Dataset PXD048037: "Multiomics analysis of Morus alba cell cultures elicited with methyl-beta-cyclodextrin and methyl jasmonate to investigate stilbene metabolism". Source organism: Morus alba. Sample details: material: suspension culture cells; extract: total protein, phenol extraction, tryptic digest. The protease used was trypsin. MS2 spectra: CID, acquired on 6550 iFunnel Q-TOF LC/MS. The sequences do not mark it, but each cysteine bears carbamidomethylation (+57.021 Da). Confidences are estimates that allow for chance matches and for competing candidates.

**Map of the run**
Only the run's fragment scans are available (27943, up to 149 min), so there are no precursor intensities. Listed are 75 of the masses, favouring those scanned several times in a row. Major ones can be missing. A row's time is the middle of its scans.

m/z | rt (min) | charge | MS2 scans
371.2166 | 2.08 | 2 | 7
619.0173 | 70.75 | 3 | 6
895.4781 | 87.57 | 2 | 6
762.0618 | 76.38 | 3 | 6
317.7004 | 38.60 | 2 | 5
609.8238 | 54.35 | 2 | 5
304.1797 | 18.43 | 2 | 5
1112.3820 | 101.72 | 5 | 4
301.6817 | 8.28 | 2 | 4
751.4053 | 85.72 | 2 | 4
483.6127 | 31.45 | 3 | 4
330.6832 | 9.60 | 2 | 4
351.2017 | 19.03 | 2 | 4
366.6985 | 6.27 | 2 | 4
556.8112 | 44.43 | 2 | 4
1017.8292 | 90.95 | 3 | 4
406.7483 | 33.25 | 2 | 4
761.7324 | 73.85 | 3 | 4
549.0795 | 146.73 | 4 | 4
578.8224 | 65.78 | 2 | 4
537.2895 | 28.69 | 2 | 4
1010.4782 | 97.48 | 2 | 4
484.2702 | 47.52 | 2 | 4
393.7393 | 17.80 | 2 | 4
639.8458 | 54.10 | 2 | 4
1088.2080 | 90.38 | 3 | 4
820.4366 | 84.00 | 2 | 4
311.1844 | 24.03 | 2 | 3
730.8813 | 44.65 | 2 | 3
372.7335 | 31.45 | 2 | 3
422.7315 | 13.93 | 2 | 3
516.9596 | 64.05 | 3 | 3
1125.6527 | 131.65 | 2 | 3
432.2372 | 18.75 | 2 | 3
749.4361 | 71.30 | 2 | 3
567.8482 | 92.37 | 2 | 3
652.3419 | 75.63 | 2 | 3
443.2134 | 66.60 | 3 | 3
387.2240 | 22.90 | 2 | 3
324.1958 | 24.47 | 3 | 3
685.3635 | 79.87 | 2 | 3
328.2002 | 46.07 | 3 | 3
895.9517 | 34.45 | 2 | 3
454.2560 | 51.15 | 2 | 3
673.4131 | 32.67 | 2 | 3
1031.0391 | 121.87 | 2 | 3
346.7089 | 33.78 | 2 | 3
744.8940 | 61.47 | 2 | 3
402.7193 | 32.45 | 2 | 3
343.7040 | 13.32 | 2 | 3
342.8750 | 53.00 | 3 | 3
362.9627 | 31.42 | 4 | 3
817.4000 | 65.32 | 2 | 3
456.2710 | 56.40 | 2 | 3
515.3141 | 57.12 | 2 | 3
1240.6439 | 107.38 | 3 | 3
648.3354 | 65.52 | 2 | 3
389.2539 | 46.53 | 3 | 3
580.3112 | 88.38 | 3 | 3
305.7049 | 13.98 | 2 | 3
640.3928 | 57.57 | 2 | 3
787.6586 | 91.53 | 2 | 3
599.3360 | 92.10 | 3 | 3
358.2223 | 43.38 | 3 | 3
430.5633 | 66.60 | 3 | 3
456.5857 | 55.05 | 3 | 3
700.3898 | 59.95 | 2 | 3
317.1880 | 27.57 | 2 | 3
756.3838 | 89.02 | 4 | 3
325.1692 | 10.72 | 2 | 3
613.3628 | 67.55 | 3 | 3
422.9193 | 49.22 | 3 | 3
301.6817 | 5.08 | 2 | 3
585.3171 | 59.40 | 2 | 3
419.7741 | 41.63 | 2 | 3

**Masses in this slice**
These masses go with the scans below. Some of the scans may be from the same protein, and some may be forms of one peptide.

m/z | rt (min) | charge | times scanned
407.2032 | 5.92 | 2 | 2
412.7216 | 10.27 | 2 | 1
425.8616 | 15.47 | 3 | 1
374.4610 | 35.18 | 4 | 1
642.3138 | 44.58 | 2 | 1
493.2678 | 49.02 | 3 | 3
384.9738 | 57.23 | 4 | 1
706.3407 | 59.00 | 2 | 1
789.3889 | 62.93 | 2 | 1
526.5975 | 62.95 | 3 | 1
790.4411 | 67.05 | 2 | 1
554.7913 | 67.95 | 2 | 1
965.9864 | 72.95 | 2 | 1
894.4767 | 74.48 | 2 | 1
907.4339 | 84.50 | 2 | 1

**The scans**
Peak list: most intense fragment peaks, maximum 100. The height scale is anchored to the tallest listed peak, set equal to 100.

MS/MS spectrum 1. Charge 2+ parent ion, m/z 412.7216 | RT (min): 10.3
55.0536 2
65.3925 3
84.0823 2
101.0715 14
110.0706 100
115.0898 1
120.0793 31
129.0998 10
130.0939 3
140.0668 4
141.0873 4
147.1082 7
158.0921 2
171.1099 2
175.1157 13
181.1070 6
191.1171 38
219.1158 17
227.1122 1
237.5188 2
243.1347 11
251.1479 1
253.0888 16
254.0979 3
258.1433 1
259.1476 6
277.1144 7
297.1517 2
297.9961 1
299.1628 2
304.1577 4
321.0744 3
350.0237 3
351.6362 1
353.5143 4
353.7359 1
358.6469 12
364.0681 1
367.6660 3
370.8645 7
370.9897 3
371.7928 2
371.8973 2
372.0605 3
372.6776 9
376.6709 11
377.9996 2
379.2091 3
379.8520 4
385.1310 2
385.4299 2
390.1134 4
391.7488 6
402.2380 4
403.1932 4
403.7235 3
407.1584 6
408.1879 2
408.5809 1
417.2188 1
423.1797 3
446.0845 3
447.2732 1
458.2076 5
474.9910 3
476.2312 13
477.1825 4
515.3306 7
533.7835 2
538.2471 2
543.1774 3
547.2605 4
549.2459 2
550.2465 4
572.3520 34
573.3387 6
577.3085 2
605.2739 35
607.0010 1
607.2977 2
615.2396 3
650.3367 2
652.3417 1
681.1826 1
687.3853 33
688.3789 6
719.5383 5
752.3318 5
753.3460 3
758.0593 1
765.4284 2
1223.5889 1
Best candidate: HDGIQVR, probability 95%
From: Ras GTPase-activating protein-binding protein 1 (L484_026432, W9QNW9, Morus notabilis)
Assignments: 175.1157: y1 | 402.2380: y3 | 515.3306: y4 | 572.3520: y5 | 687.3853: y6 | 253.0888: b2 | 650.3367: b6 | 158.0921: y1-NH3 | 403.7235: parent-H2O++ | 101.0715: imm(Q) | 110.0706: imm(H)

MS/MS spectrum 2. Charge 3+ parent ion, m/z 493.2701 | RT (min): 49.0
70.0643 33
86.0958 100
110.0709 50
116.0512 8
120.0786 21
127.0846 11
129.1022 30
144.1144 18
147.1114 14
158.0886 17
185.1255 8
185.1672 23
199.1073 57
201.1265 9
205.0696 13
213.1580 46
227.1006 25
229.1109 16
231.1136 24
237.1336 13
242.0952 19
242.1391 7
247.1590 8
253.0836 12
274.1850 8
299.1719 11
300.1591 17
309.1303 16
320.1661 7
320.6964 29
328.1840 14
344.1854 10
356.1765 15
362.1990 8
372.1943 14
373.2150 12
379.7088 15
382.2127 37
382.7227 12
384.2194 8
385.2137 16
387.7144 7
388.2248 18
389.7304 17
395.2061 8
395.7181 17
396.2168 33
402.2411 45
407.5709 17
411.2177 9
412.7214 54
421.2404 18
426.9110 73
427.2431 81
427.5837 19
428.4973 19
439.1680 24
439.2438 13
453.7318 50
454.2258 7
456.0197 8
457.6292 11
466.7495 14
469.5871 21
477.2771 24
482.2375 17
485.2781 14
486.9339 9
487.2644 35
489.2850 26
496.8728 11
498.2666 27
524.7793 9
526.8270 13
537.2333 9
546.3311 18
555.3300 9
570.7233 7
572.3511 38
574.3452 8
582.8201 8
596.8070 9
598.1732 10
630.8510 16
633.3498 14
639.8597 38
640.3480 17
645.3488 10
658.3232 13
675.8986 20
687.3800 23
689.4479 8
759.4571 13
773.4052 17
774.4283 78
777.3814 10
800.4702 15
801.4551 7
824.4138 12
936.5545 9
Relative to scan 1, the neutral mass is about 653.36 Da heavier. Recurring here: that scan's y3, y5 and y6.
Best candidate: [-17.0265]-QFGPIKHDGIQVR, probability 95%
From: Ras GTPase-activating protein-binding protein 1 (L484_026432, W9QNW9, Morus notabilis)
Assignments: 274.1850: y2 | 402.2411: y3 | 572.3511: y5 | 687.3800: y6 | 412.7214: y7++ | 388.2248: y10+++ | 396.2168: b7++ | 453.7318: b8++ | 482.2375: b9++ | 385.2137: y3-NH3 | 555.3300: y5-NH3 | 773.4052: b7-H2O | 231.1136: a2 | 487.2644: parent-H2O+++ | 299.1719: int GIQ | 70.0643: imm(P) | 86.0958: imm(L/I) | 110.0709: imm(H) | 120.0786: imm(F)

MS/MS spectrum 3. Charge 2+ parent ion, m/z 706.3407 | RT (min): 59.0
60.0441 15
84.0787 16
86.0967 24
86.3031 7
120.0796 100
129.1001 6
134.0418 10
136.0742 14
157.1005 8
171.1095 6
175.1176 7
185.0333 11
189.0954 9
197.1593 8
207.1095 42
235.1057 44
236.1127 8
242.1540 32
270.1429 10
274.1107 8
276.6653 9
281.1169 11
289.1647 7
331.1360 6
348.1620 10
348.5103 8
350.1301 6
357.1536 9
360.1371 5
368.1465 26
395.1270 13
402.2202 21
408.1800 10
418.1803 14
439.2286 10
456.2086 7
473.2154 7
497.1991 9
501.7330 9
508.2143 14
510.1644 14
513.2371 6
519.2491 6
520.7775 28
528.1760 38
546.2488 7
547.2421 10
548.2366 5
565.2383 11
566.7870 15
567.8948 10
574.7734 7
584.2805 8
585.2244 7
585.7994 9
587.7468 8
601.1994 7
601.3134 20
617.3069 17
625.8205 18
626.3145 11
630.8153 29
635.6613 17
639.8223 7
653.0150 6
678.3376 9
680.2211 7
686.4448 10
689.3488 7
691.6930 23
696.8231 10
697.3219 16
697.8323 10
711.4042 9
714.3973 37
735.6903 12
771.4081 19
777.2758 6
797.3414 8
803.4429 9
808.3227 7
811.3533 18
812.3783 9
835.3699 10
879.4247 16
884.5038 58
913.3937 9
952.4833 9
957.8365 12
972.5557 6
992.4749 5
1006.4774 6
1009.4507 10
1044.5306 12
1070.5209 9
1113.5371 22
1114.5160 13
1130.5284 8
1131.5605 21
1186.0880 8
Best candidate: KICAQIGLCSFD, probability 99%
From: Aspartic proteinase (L484_008067, W9RRG4, Morus notabilis)
Assignments: 281.1169: y2 | 368.1465: y3 | 528.1760: y4 | 811.3533: y7 | 402.2202: b3 | 601.3134: b5 | 714.3973: b6 | 771.4081: b7 | 884.5038: b8 | 1044.5306: b9 | 1131.5605: b10 | 639.8223: b11++ | 350.1301: y3-H2O | 510.1644: y4-H2O | 584.2805: b5-NH3 | 1113.5371: b10-H2O | 630.8153: b11-H2O++ | 697.3219: parent-H2O++ | 697.8323: parent-NH3++ | 360.1371: int CAQ | 473.2154: int ICAQ | 60.0441: imm(S) | 86.0967: imm(L/I) | 120.0796: imm(F)

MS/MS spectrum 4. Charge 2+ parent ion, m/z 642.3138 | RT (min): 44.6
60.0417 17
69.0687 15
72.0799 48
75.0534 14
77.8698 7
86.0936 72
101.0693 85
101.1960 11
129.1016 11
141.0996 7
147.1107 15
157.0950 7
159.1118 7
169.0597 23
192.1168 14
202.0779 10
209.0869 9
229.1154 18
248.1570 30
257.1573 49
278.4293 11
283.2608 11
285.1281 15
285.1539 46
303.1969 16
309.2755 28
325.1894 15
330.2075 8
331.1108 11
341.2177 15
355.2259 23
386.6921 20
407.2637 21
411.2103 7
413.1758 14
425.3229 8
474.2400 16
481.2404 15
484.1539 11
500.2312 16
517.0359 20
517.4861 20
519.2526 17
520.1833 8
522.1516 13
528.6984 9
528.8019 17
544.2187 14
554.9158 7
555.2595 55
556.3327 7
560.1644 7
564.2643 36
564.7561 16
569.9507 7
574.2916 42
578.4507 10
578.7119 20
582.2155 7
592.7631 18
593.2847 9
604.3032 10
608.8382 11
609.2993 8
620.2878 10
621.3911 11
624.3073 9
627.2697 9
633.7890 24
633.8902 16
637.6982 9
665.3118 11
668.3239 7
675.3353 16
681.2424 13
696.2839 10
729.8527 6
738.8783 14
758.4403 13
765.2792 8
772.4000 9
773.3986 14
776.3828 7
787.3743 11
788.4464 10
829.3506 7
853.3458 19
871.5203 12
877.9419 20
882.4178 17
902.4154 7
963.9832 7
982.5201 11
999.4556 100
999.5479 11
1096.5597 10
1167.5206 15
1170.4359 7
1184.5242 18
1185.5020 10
Best candidate: VGQPDCGYFLK, probability 90%
From: Zinc finger CCCH domain-containing protein 3 (L484_009826, W9SF52, Morus notabilis)
Assignments: 147.1107: y1 | 407.2637: y3 | 787.3743: y6 | 902.4154: y7 | 999.4556: y8 | 500.2312: y8++ | 564.2643: y9++ | 1184.5242: y10 | 592.7631: y10++ | 157.0950: b2 | 285.1539: b3 | 555.2595: y9-H2O++ | 1167.5206: y10-NH3 | 696.2839: b7-H2O | 129.1016: a2 | 257.1573: a3 | 633.7890: parent-NH3++ | 481.2404: int GYFL | 72.0799: imm(V) | 86.0936: imm(L/I) | 101.0693: imm(Q)

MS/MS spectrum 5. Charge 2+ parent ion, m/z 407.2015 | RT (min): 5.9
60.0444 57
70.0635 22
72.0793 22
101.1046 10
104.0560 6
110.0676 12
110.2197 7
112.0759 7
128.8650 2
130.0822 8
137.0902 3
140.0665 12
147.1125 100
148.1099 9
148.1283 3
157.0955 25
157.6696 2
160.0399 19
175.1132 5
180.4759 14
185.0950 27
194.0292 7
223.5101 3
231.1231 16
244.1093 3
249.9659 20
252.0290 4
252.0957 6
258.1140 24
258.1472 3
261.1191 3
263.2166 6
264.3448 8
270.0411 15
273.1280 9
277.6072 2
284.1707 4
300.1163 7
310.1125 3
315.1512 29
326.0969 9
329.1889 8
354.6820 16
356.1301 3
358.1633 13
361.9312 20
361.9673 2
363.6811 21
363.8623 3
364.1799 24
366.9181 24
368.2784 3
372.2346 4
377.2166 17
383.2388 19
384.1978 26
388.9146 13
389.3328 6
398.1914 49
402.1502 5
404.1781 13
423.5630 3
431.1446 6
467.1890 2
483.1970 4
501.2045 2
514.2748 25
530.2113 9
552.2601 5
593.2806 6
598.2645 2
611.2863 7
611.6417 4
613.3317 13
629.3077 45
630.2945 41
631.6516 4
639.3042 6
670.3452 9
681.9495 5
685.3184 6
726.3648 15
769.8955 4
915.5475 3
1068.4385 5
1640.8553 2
Best candidate: SPDMVHK, probability 99%
From: Ras GTPase-activating protein-binding protein 1 (L484_026432, W9QNW9, Morus notabilis)
Assignments: 147.1125: y1 | 284.1707: y2 | 383.2388: y3 | 514.2748: y4 | 629.3077: y5 | 315.1512: y5++ | 726.3648: y6 | 363.6811: y6++ | 185.0950: b2 | 300.1163: b3 | 611.2863: y5-H2O | 354.6820: y6-H2O++ | 60.0444: a1 | 157.0955: a2 | 398.1914: parent-H2O++ | 483.1970: int DMVH | 70.0635: imm(P) | 72.0793: imm(V)

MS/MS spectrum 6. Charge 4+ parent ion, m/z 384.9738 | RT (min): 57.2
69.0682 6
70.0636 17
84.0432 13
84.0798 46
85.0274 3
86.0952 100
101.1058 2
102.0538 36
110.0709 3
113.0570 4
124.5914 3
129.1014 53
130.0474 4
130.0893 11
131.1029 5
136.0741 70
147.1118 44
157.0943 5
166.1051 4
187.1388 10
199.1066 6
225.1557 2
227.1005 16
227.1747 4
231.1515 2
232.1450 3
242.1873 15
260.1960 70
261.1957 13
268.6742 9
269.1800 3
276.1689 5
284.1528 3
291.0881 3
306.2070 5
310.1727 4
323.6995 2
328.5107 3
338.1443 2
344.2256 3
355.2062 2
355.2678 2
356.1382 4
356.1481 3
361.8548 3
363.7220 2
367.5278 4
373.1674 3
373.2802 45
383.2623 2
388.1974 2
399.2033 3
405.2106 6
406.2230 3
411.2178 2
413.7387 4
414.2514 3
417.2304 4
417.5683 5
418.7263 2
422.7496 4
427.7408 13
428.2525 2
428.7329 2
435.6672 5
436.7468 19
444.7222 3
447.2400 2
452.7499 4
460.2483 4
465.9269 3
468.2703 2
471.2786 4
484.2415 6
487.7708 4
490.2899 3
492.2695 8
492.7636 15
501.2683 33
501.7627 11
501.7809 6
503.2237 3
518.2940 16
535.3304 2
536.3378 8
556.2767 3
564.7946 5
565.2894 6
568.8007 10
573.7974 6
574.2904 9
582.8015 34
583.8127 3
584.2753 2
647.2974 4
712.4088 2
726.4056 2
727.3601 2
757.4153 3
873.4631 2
Best candidate: KFELKPEEYILK, probability 99%
From: Aspartic proteinase (L484_008067, W9RRG4, Morus notabilis)
Assignments: 147.1118: y1 | 260.1960: y2 | 373.2802: y3 | 536.3378: y4 | 268.6742: y4++ | 276.1689: b2 | 405.2106: b3 | 518.2940: b4 | 323.6995: b5++ | 436.7468: b7++ | 501.2683: b8++ | 582.8015: b9++ | 129.1014: y1-H2O | 242.1873: y2-H2O | 355.2678: y3-H2O | 873.4631: y7-H2O | 501.7809: y8-NH3++ | 726.4056: b6-NH3 | 427.7408: b7-H2O++ | 492.2695: b8-H2O++ | 573.7974: b9-H2O++ | 574.2904: b9-NH3++ | 101.1058: a1 | 199.1066: int PE-CO | 227.1005: int PE | 227.1747: int IL | 484.2415: int KPEE | 70.0636: imm(P) | 84.0432: imm(E-H2O) | 84.0798: imm(K-NH3) | 86.0952: imm(L/I) | 102.0538: imm(E) | 136.0741: imm(Y)

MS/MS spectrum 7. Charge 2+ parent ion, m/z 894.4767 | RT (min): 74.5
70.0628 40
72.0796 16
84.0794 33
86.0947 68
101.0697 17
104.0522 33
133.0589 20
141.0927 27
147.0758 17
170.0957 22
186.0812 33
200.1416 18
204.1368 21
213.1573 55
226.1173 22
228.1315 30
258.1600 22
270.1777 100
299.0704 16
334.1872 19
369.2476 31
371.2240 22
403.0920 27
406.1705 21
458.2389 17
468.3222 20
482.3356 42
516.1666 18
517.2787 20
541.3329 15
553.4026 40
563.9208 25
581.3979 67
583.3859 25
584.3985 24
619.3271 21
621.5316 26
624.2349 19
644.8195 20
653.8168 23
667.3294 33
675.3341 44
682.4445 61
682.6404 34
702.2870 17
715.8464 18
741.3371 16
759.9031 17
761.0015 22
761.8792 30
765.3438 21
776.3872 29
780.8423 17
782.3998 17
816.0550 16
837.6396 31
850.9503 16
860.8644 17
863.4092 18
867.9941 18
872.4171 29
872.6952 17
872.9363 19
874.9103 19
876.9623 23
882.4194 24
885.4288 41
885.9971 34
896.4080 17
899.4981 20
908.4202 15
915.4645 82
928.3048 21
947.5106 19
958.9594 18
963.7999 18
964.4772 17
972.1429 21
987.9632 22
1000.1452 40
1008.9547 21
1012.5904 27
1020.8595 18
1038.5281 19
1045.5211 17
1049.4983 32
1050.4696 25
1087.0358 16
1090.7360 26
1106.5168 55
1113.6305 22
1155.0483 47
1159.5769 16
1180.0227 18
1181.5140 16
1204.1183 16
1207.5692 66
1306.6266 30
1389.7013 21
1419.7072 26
Best candidate: GVIVLVTGCLTGNNNEK, probability 90%
From: Ras GTPase-activating protein-binding protein 1 (L484_026432, W9QNW9, Morus notabilis)
Assignments: 1306.6266: y12 | 653.8168: y12++ | 1419.7072: y13 | 270.1777: b3 | 369.2476: b4 | 482.3356: b5 | 581.3979: b6 | 682.4445: b7 | 899.4981: b9 | 1012.5904: b10 | 1113.6305: b11 | 872.4171: y8-NH3 | 553.4026: a6 | 72.0796: imm(V) | 84.0794: imm(K-NH3) | 86.0947: imm(L/I)

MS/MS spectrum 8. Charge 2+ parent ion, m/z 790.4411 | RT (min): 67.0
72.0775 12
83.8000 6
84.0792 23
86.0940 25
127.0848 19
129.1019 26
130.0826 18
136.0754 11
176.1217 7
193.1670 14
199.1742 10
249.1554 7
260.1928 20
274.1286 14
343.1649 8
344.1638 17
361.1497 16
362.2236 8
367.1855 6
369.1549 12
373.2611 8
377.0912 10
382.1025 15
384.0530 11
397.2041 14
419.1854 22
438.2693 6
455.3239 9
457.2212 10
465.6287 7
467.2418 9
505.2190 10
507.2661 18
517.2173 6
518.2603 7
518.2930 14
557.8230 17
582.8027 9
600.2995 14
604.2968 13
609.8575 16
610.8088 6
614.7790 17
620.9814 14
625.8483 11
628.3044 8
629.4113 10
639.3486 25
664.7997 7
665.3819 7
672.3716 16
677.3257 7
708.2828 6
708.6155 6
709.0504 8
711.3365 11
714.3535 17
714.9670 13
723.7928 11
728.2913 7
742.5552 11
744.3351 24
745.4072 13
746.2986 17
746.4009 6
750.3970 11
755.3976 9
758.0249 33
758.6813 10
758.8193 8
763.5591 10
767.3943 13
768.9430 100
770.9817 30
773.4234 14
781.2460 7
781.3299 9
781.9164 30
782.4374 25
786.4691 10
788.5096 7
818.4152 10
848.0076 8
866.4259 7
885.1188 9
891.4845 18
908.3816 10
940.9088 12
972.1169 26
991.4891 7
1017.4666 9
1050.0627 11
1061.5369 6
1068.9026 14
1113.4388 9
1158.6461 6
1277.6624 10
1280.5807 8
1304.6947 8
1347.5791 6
Best candidate: KFELK[+43.0058]PEEYILK, probability 40%
From: Aspartic proteinase (L484_008067, W9RRG4, Morus notabilis), if the peptide is right
Assignments: 260.1928: y2 | 665.3819: y5 | 891.4845: y7 | 1304.6947: y10 | 518.2930: b4 | 604.2968: b9++ | 129.1019: y1-H2O | 130.0826: y1-NH3 | 672.3716: b5-NH3 | 781.9164: parent-NH3++ | 84.0792: imm(K-NH3) | 86.0940: imm(L/I) | 136.0754: imm(Y)

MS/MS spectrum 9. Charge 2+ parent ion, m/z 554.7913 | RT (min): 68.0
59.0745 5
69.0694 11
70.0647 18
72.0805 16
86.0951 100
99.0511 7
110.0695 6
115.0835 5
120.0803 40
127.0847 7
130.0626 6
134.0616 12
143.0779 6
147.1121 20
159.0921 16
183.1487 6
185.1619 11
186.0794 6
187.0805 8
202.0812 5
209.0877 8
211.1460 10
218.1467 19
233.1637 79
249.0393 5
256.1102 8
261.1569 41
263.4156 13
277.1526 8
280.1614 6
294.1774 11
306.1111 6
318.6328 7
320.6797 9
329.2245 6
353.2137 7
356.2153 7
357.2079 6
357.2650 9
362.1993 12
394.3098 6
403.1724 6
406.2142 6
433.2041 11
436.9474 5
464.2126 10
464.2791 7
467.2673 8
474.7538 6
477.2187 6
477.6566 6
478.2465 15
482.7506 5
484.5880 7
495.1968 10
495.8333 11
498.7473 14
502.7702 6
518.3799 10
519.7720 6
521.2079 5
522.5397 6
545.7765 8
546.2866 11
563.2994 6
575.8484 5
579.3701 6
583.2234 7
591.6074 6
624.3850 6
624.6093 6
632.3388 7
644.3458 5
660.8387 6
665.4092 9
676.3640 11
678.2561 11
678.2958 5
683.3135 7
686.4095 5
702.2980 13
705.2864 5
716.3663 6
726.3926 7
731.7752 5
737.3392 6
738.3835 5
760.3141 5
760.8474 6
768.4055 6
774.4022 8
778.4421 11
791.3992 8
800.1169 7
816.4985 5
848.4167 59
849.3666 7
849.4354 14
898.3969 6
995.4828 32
Best candidate: LFGDLVDMAK, probability 99%
From: E2 ubiquitin-conjugating enzyme (L484_007261, W9RCE6, Morus notabilis)
Assignments: 147.1121: y1 | 218.1467: y2 | 464.2126: y4 | 676.3640: y6 | 791.3992: y7 | 848.4167: y8 | 995.4828: y9 | 261.1569: b2 | 433.2041: b4 | 546.2866: b5 | 233.1637: a2 | 545.7765: parent-H2O++ | 72.0805: imm(V) | 86.0951: imm(L/I) | 120.0803: imm(F)

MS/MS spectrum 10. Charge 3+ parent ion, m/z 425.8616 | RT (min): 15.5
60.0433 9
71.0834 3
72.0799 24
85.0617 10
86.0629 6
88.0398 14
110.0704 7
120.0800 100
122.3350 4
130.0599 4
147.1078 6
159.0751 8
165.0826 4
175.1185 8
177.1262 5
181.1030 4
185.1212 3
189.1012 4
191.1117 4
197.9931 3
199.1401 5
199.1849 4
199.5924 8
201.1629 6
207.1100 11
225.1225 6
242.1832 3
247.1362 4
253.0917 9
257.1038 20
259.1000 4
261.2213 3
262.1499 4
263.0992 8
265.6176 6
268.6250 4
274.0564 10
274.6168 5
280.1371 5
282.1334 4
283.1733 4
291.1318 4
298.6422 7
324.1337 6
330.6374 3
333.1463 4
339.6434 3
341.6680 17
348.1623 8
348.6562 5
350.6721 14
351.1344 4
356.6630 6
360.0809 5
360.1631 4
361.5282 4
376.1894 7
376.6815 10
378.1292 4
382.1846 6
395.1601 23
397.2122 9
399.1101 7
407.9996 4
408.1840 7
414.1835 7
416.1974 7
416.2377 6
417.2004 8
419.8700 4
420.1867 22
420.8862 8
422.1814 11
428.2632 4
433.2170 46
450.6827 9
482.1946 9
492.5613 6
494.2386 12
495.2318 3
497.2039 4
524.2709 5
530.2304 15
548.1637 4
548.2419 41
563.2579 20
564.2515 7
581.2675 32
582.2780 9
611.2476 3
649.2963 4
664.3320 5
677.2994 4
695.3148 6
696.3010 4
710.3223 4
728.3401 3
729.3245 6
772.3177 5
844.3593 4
Best candidate: AAHDVSFDGNSR, probability 99%
From: Protein phosphatase (L484_009052, W9RJ97, Morus notabilis)
Assignments: 175.1185: y1 | 262.1499: y2 | 376.1894: y3 | 433.2170: y4 | 548.2419: y5 | 695.3148: y6 | 348.1623: y6++ | 280.1371: b3 | 395.1601: b4 | 494.2386: b5 | 581.2675: b6 | 291.1318: b6++ | 728.3401: b7 | 422.1814: b8++ | 530.2304: y5-H2O | 265.6176: y5-H2O++ | 677.2994: y6-H2O | 339.6434: y6-NH3++ | 563.2579: b6-H2O | 282.1334: b6-H2O++ | 710.3223: b7-H2O | 420.1867: parent-NH3+++ | 253.0917: int HD | 60.0433: imm(S) | 72.0799: imm(V) | 88.0398: imm(D) | 110.0704: imm(H) | 120.0800: imm(F)

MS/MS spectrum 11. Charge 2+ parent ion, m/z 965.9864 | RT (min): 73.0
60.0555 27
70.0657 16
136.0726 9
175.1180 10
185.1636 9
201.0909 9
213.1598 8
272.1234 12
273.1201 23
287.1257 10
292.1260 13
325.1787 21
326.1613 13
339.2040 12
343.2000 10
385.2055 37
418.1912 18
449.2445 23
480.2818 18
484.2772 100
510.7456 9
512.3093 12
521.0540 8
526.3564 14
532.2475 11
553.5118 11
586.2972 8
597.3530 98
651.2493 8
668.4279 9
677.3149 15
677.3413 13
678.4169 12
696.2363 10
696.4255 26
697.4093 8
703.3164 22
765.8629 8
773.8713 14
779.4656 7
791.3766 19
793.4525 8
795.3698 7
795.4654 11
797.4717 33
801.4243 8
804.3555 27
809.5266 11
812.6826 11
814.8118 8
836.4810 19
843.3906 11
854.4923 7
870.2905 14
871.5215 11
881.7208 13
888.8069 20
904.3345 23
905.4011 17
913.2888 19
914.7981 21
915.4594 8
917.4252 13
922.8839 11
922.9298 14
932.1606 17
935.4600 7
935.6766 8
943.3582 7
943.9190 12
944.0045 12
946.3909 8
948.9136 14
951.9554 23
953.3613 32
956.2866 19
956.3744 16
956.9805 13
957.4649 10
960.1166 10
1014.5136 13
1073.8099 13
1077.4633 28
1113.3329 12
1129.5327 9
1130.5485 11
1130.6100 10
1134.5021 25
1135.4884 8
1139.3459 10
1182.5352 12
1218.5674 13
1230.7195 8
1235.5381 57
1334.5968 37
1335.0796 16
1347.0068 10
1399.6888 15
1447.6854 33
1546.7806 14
Best candidate: DGVIVLVTGCLTGNNNEK[+27.9949], probability 35%; alternatively DGVIVLVTGCLT[+27.9949]GNNNEK, probability 30%
From: Ras GTPase-activating protein-binding protein 1 (L484_026432, W9QNW9, Morus notabilis), if the peptide is right
Assignments for the leading candidate: 418.1912: y3 | 804.3555: y7 | 917.4252: y8 | 1077.4633: y9 | 1134.5021: y10 | 1235.5381: y11 | 1334.5968: y12 | 1447.6854: y13 | 1546.7806: y14 | 773.8713: y14++ | 272.1234: b3 | 385.2055: b4 | 484.2772: b5 | 597.3530: b6 | 696.4255: b7 | 797.4717: b8 | 854.4923: b9 | 1014.5136: b10 | 287.1257: y2-NH3 | 678.4169: b7-H2O | 779.4656: b8-H2O | 836.4810: b9-H2O | 668.4279: a7 | 956.9805: parent-H2O++ | 957.4649: parent-NH3++ | 185.1636: int VI-CO | 213.1598: int VI | 273.1201: int TGN

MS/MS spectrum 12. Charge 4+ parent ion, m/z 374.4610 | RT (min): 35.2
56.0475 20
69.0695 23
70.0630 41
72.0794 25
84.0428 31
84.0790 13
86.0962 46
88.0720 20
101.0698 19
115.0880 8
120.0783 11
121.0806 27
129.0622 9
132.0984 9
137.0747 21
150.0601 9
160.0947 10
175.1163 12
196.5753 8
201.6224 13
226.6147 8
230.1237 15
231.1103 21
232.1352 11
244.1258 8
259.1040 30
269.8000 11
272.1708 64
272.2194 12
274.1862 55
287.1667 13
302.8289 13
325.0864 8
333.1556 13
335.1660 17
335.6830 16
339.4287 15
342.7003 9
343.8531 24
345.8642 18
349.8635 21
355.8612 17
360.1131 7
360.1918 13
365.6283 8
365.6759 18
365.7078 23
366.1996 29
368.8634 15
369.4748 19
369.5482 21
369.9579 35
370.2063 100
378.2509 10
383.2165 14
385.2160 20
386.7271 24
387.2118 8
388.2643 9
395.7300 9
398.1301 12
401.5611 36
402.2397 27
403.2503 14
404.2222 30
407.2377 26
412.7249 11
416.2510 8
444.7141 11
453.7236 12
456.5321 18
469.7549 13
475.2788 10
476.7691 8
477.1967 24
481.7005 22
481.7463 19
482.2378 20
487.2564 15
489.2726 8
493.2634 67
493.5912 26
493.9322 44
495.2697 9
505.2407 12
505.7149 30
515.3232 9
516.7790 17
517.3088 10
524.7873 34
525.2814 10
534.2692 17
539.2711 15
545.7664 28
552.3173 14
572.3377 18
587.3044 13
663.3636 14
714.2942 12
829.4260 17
Against scan 2, this peptide measures about 17.03 Da heavier. Recurring here: that scan's y2, y3 and y7++.
Best candidate: QFGPIKHDGIQVR, probability 99%
From: Ras GTPase-activating protein-binding protein 1 (L484_026432, W9QNW9, Morus notabilis)
Assignments: 175.1163: y1 | 274.1862: y2 | 402.2397: y3 | 515.3232: y4 | 412.7249: y7++ | 476.7691: y8++ | 407.2377: y11+++ | 333.1556: b3 | 385.2160: y3-NH3 | 335.6830: y6-NH3++ | 259.1040: b2-NH3 | 525.2814: b5-H2O | 453.7236: b8-NH3++ | 481.7463: b9-H2O++ | 482.2378: b9-NH3++ | 101.0698: a1 | 369.9579: parent-H2O++++ | 370.2063: parent-NH3++++ | 70.0630: imm(P) | 72.0794: imm(V) | 84.0428: imm(Q-NH3) | 86.0962: imm(L/I) | 120.0783: imm(F)

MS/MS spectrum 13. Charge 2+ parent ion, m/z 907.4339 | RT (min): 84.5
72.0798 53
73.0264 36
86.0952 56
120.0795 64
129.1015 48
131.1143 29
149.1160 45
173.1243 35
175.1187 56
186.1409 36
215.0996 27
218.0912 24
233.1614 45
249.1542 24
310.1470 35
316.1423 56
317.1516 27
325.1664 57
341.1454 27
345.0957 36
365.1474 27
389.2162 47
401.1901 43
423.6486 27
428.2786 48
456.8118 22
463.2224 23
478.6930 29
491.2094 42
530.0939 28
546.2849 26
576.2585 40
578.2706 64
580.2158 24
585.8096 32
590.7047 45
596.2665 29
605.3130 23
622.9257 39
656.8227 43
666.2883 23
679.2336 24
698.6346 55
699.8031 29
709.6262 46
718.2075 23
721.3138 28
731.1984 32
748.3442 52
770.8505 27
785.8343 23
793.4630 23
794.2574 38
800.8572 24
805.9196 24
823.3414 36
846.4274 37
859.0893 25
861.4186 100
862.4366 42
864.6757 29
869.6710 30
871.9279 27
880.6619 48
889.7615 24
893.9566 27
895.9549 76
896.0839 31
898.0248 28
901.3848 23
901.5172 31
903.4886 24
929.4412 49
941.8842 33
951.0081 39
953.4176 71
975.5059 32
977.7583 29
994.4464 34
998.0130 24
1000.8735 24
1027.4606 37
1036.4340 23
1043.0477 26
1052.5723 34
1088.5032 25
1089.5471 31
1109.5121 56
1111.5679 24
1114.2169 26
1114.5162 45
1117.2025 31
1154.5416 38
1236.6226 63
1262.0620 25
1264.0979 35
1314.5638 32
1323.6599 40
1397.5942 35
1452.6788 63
Best candidate: VDFESFDILSDEEIR, probability 99%
From: Monothiol glutaredoxin-S17 (L484_014530, W9S710, Morus notabilis)
Assignments: 175.1187: y1 | 546.2849: y4 | 748.3442: y6 | 861.4186: y7 | 1089.5471: y9 | 1236.6226: y10 | 1323.6599: y11 | 1452.6788: y12 | 215.0996: b2 | 491.2094: b4 | 953.4176: b8 | 1397.5942: b12 | 72.0798: imm(V) | 86.0952: imm(L/I) | 120.0795: imm(F)

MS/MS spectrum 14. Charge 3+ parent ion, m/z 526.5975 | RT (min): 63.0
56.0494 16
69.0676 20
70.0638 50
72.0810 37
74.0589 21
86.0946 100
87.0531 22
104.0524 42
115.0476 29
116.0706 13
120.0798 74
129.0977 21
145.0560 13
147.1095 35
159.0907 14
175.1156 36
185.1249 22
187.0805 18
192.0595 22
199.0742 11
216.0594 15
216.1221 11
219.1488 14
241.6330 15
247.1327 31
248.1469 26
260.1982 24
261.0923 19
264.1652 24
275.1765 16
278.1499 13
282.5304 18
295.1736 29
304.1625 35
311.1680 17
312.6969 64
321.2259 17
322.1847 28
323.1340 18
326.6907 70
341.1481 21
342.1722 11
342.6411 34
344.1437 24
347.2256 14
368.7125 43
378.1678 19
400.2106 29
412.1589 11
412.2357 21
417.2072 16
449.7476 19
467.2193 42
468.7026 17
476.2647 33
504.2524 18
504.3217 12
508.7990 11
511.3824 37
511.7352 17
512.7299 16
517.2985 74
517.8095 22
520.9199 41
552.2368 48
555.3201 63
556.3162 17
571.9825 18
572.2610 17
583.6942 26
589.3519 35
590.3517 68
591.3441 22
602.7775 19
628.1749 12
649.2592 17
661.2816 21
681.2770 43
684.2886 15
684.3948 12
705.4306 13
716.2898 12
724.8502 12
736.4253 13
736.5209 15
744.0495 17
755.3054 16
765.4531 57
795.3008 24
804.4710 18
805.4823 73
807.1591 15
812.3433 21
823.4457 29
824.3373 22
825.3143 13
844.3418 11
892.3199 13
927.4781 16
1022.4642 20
Best candidate: LDDPENASFLESIK, probability 99%
From: UBA and UBX domain-containing protein (L484_014152, W9RY20, Morus notabilis)
Assignments: 147.1095: y1 | 74.0589: y1++ | 260.1982: y2 | 347.2256: y3 | 476.2647: y4 | 589.3519: y5 | 736.4253: y6 | 368.7125: y6++ | 823.4457: y7 | 412.2357: y7++ | 344.1437: b3 | 684.2886: b6 | 755.3054: b7 | 552.2368: b5-H2O | 824.3373: b8-H2O | 825.3143: b8-NH3 | 520.9199: parent-NH3+++ | 70.0638: imm(P) | 86.0946: imm(L/I) | 120.0798: imm(F)

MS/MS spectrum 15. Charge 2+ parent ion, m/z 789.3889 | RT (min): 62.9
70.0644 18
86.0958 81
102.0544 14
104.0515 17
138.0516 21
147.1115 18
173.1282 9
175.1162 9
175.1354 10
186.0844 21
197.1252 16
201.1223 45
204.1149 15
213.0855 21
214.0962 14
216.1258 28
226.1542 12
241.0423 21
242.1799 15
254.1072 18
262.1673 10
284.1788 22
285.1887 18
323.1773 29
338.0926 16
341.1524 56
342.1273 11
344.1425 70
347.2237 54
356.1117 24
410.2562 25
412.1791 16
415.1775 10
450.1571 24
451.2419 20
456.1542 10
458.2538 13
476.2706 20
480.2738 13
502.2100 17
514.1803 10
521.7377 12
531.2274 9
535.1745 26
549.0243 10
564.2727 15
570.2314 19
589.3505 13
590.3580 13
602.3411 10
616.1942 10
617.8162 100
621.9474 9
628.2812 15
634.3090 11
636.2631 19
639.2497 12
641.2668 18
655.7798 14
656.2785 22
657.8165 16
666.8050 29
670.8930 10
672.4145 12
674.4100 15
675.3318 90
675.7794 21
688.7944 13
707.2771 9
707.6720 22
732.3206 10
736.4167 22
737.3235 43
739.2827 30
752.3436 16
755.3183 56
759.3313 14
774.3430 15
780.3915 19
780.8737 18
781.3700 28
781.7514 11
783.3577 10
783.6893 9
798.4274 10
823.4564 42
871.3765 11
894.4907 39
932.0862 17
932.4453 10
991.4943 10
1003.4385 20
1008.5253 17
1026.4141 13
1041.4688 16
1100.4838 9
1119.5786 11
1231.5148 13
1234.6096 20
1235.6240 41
Same neutral mass as scan 14, at another charge and at about the same time. The peaks in common include that scan's b3, b7, y1, y3, y4, y5, y6 and y7.
Best candidate: LDDPENASFLESIK, probability 99%
From: UBA and UBX domain-containing protein (L484_014152, W9RY20, Morus notabilis)
Assignments: 147.1115: y1 | 347.2237: y3 | 476.2706: y4 | 589.3505: y5 | 736.4167: y6 | 823.4564: y7 | 894.4907: y8 | 1008.5253: y9 | 1234.6096: y11 | 617.8162: y11++ | 675.3318: y12++ | 344.1425: b3 | 570.2314: b5 | 755.3183: b7 | 1231.5148: b11 | 458.2538: y4-H2O | 991.4943: y9-NH3 | 1119.5786: y10-H2O | 666.8050: y12-NH3++ | 737.3235: b7-H2O | 201.1223: a2 | 780.3915: parent-H2O++ | 780.8737: parent-NH3++ | 342.1273: int DPE | 412.1791: int PENA | 70.0644: imm(P) | 86.0958: imm(L/I) | 102.0544: imm(E) | 781.3700: parent-NH3++ iso1

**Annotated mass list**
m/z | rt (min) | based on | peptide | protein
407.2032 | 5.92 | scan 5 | SPDMVHK | Ras GTPase-activating protein-binding protein 1 (W9QNW9)
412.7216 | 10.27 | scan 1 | HDGIQVR | Ras GTPase-activating protein-binding protein 1 (W9QNW9)
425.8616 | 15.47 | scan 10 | AAHDVSFDGNSR | Protein phosphatase (W9RJ97)
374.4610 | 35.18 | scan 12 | QFGPIKHDGIQVR | Ras GTPase-activating protein-binding protein 1 (W9QNW9)
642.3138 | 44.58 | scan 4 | VGQPDCGYFLK | Zinc finger CCCH domain-containing protein 3 (W9SF52)
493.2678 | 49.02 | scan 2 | [-17.0265]-QFGPIKHDGIQVR | Ras GTPase-activating protein-binding protein 1 (W9QNW9)
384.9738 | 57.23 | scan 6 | KFELKPEEYILK | Aspartic proteinase (W9RRG4)
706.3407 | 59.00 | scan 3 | KICAQIGLCSFD | Aspartic proteinase (W9RRG4)
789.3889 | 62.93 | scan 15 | LDDPENASFLESIK | UBA and UBX domain-containing protein (W9RY20)
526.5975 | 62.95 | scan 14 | LDDPENASFLESIK | UBA and UBX domain-containing protein (W9RY20)
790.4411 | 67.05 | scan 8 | KFELK[+43.0058]PEEYILK (only a guess) | Aspartic proteinase (W9RRG4), if the peptide is right
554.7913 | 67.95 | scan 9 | LFGDLVDMAK | E2 ubiquitin-conjugating enzyme (W9RCE6)
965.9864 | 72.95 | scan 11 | DGVIVLVTGCLTGNNNEK[+27.9949] (only a guess) | Ras GTPase-activating protein-binding protein 1 (W9QNW9), if the peptide is right
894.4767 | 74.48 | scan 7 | GVIVLVTGCLTGNNNEK | Ras GTPase-activating protein-binding protein 1 (W9QNW9)
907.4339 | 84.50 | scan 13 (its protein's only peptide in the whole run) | VDFESFDILSDEEIR | Monothiol glutaredoxin-S17 (W9S710) (rests on one peptide)

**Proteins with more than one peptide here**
- Scans 1, 2, 5, 7 and 12: 4 peptides of Ras GTPase-activating protein-binding protein 1 (L484_026432, W9QNW9, Morus notabilis). These scans cover residues 31-37, 91-107 and 328-340 of its 490 residues. Scan 11 may belong here too.
- Scans 3 and 6: 2 peptides of Aspartic proteinase (L484_008067, W9RRG4, Morus notabilis). These scans cover residues 348-359 and 450-461 of its 514 residues. Scan 8 may belong here too.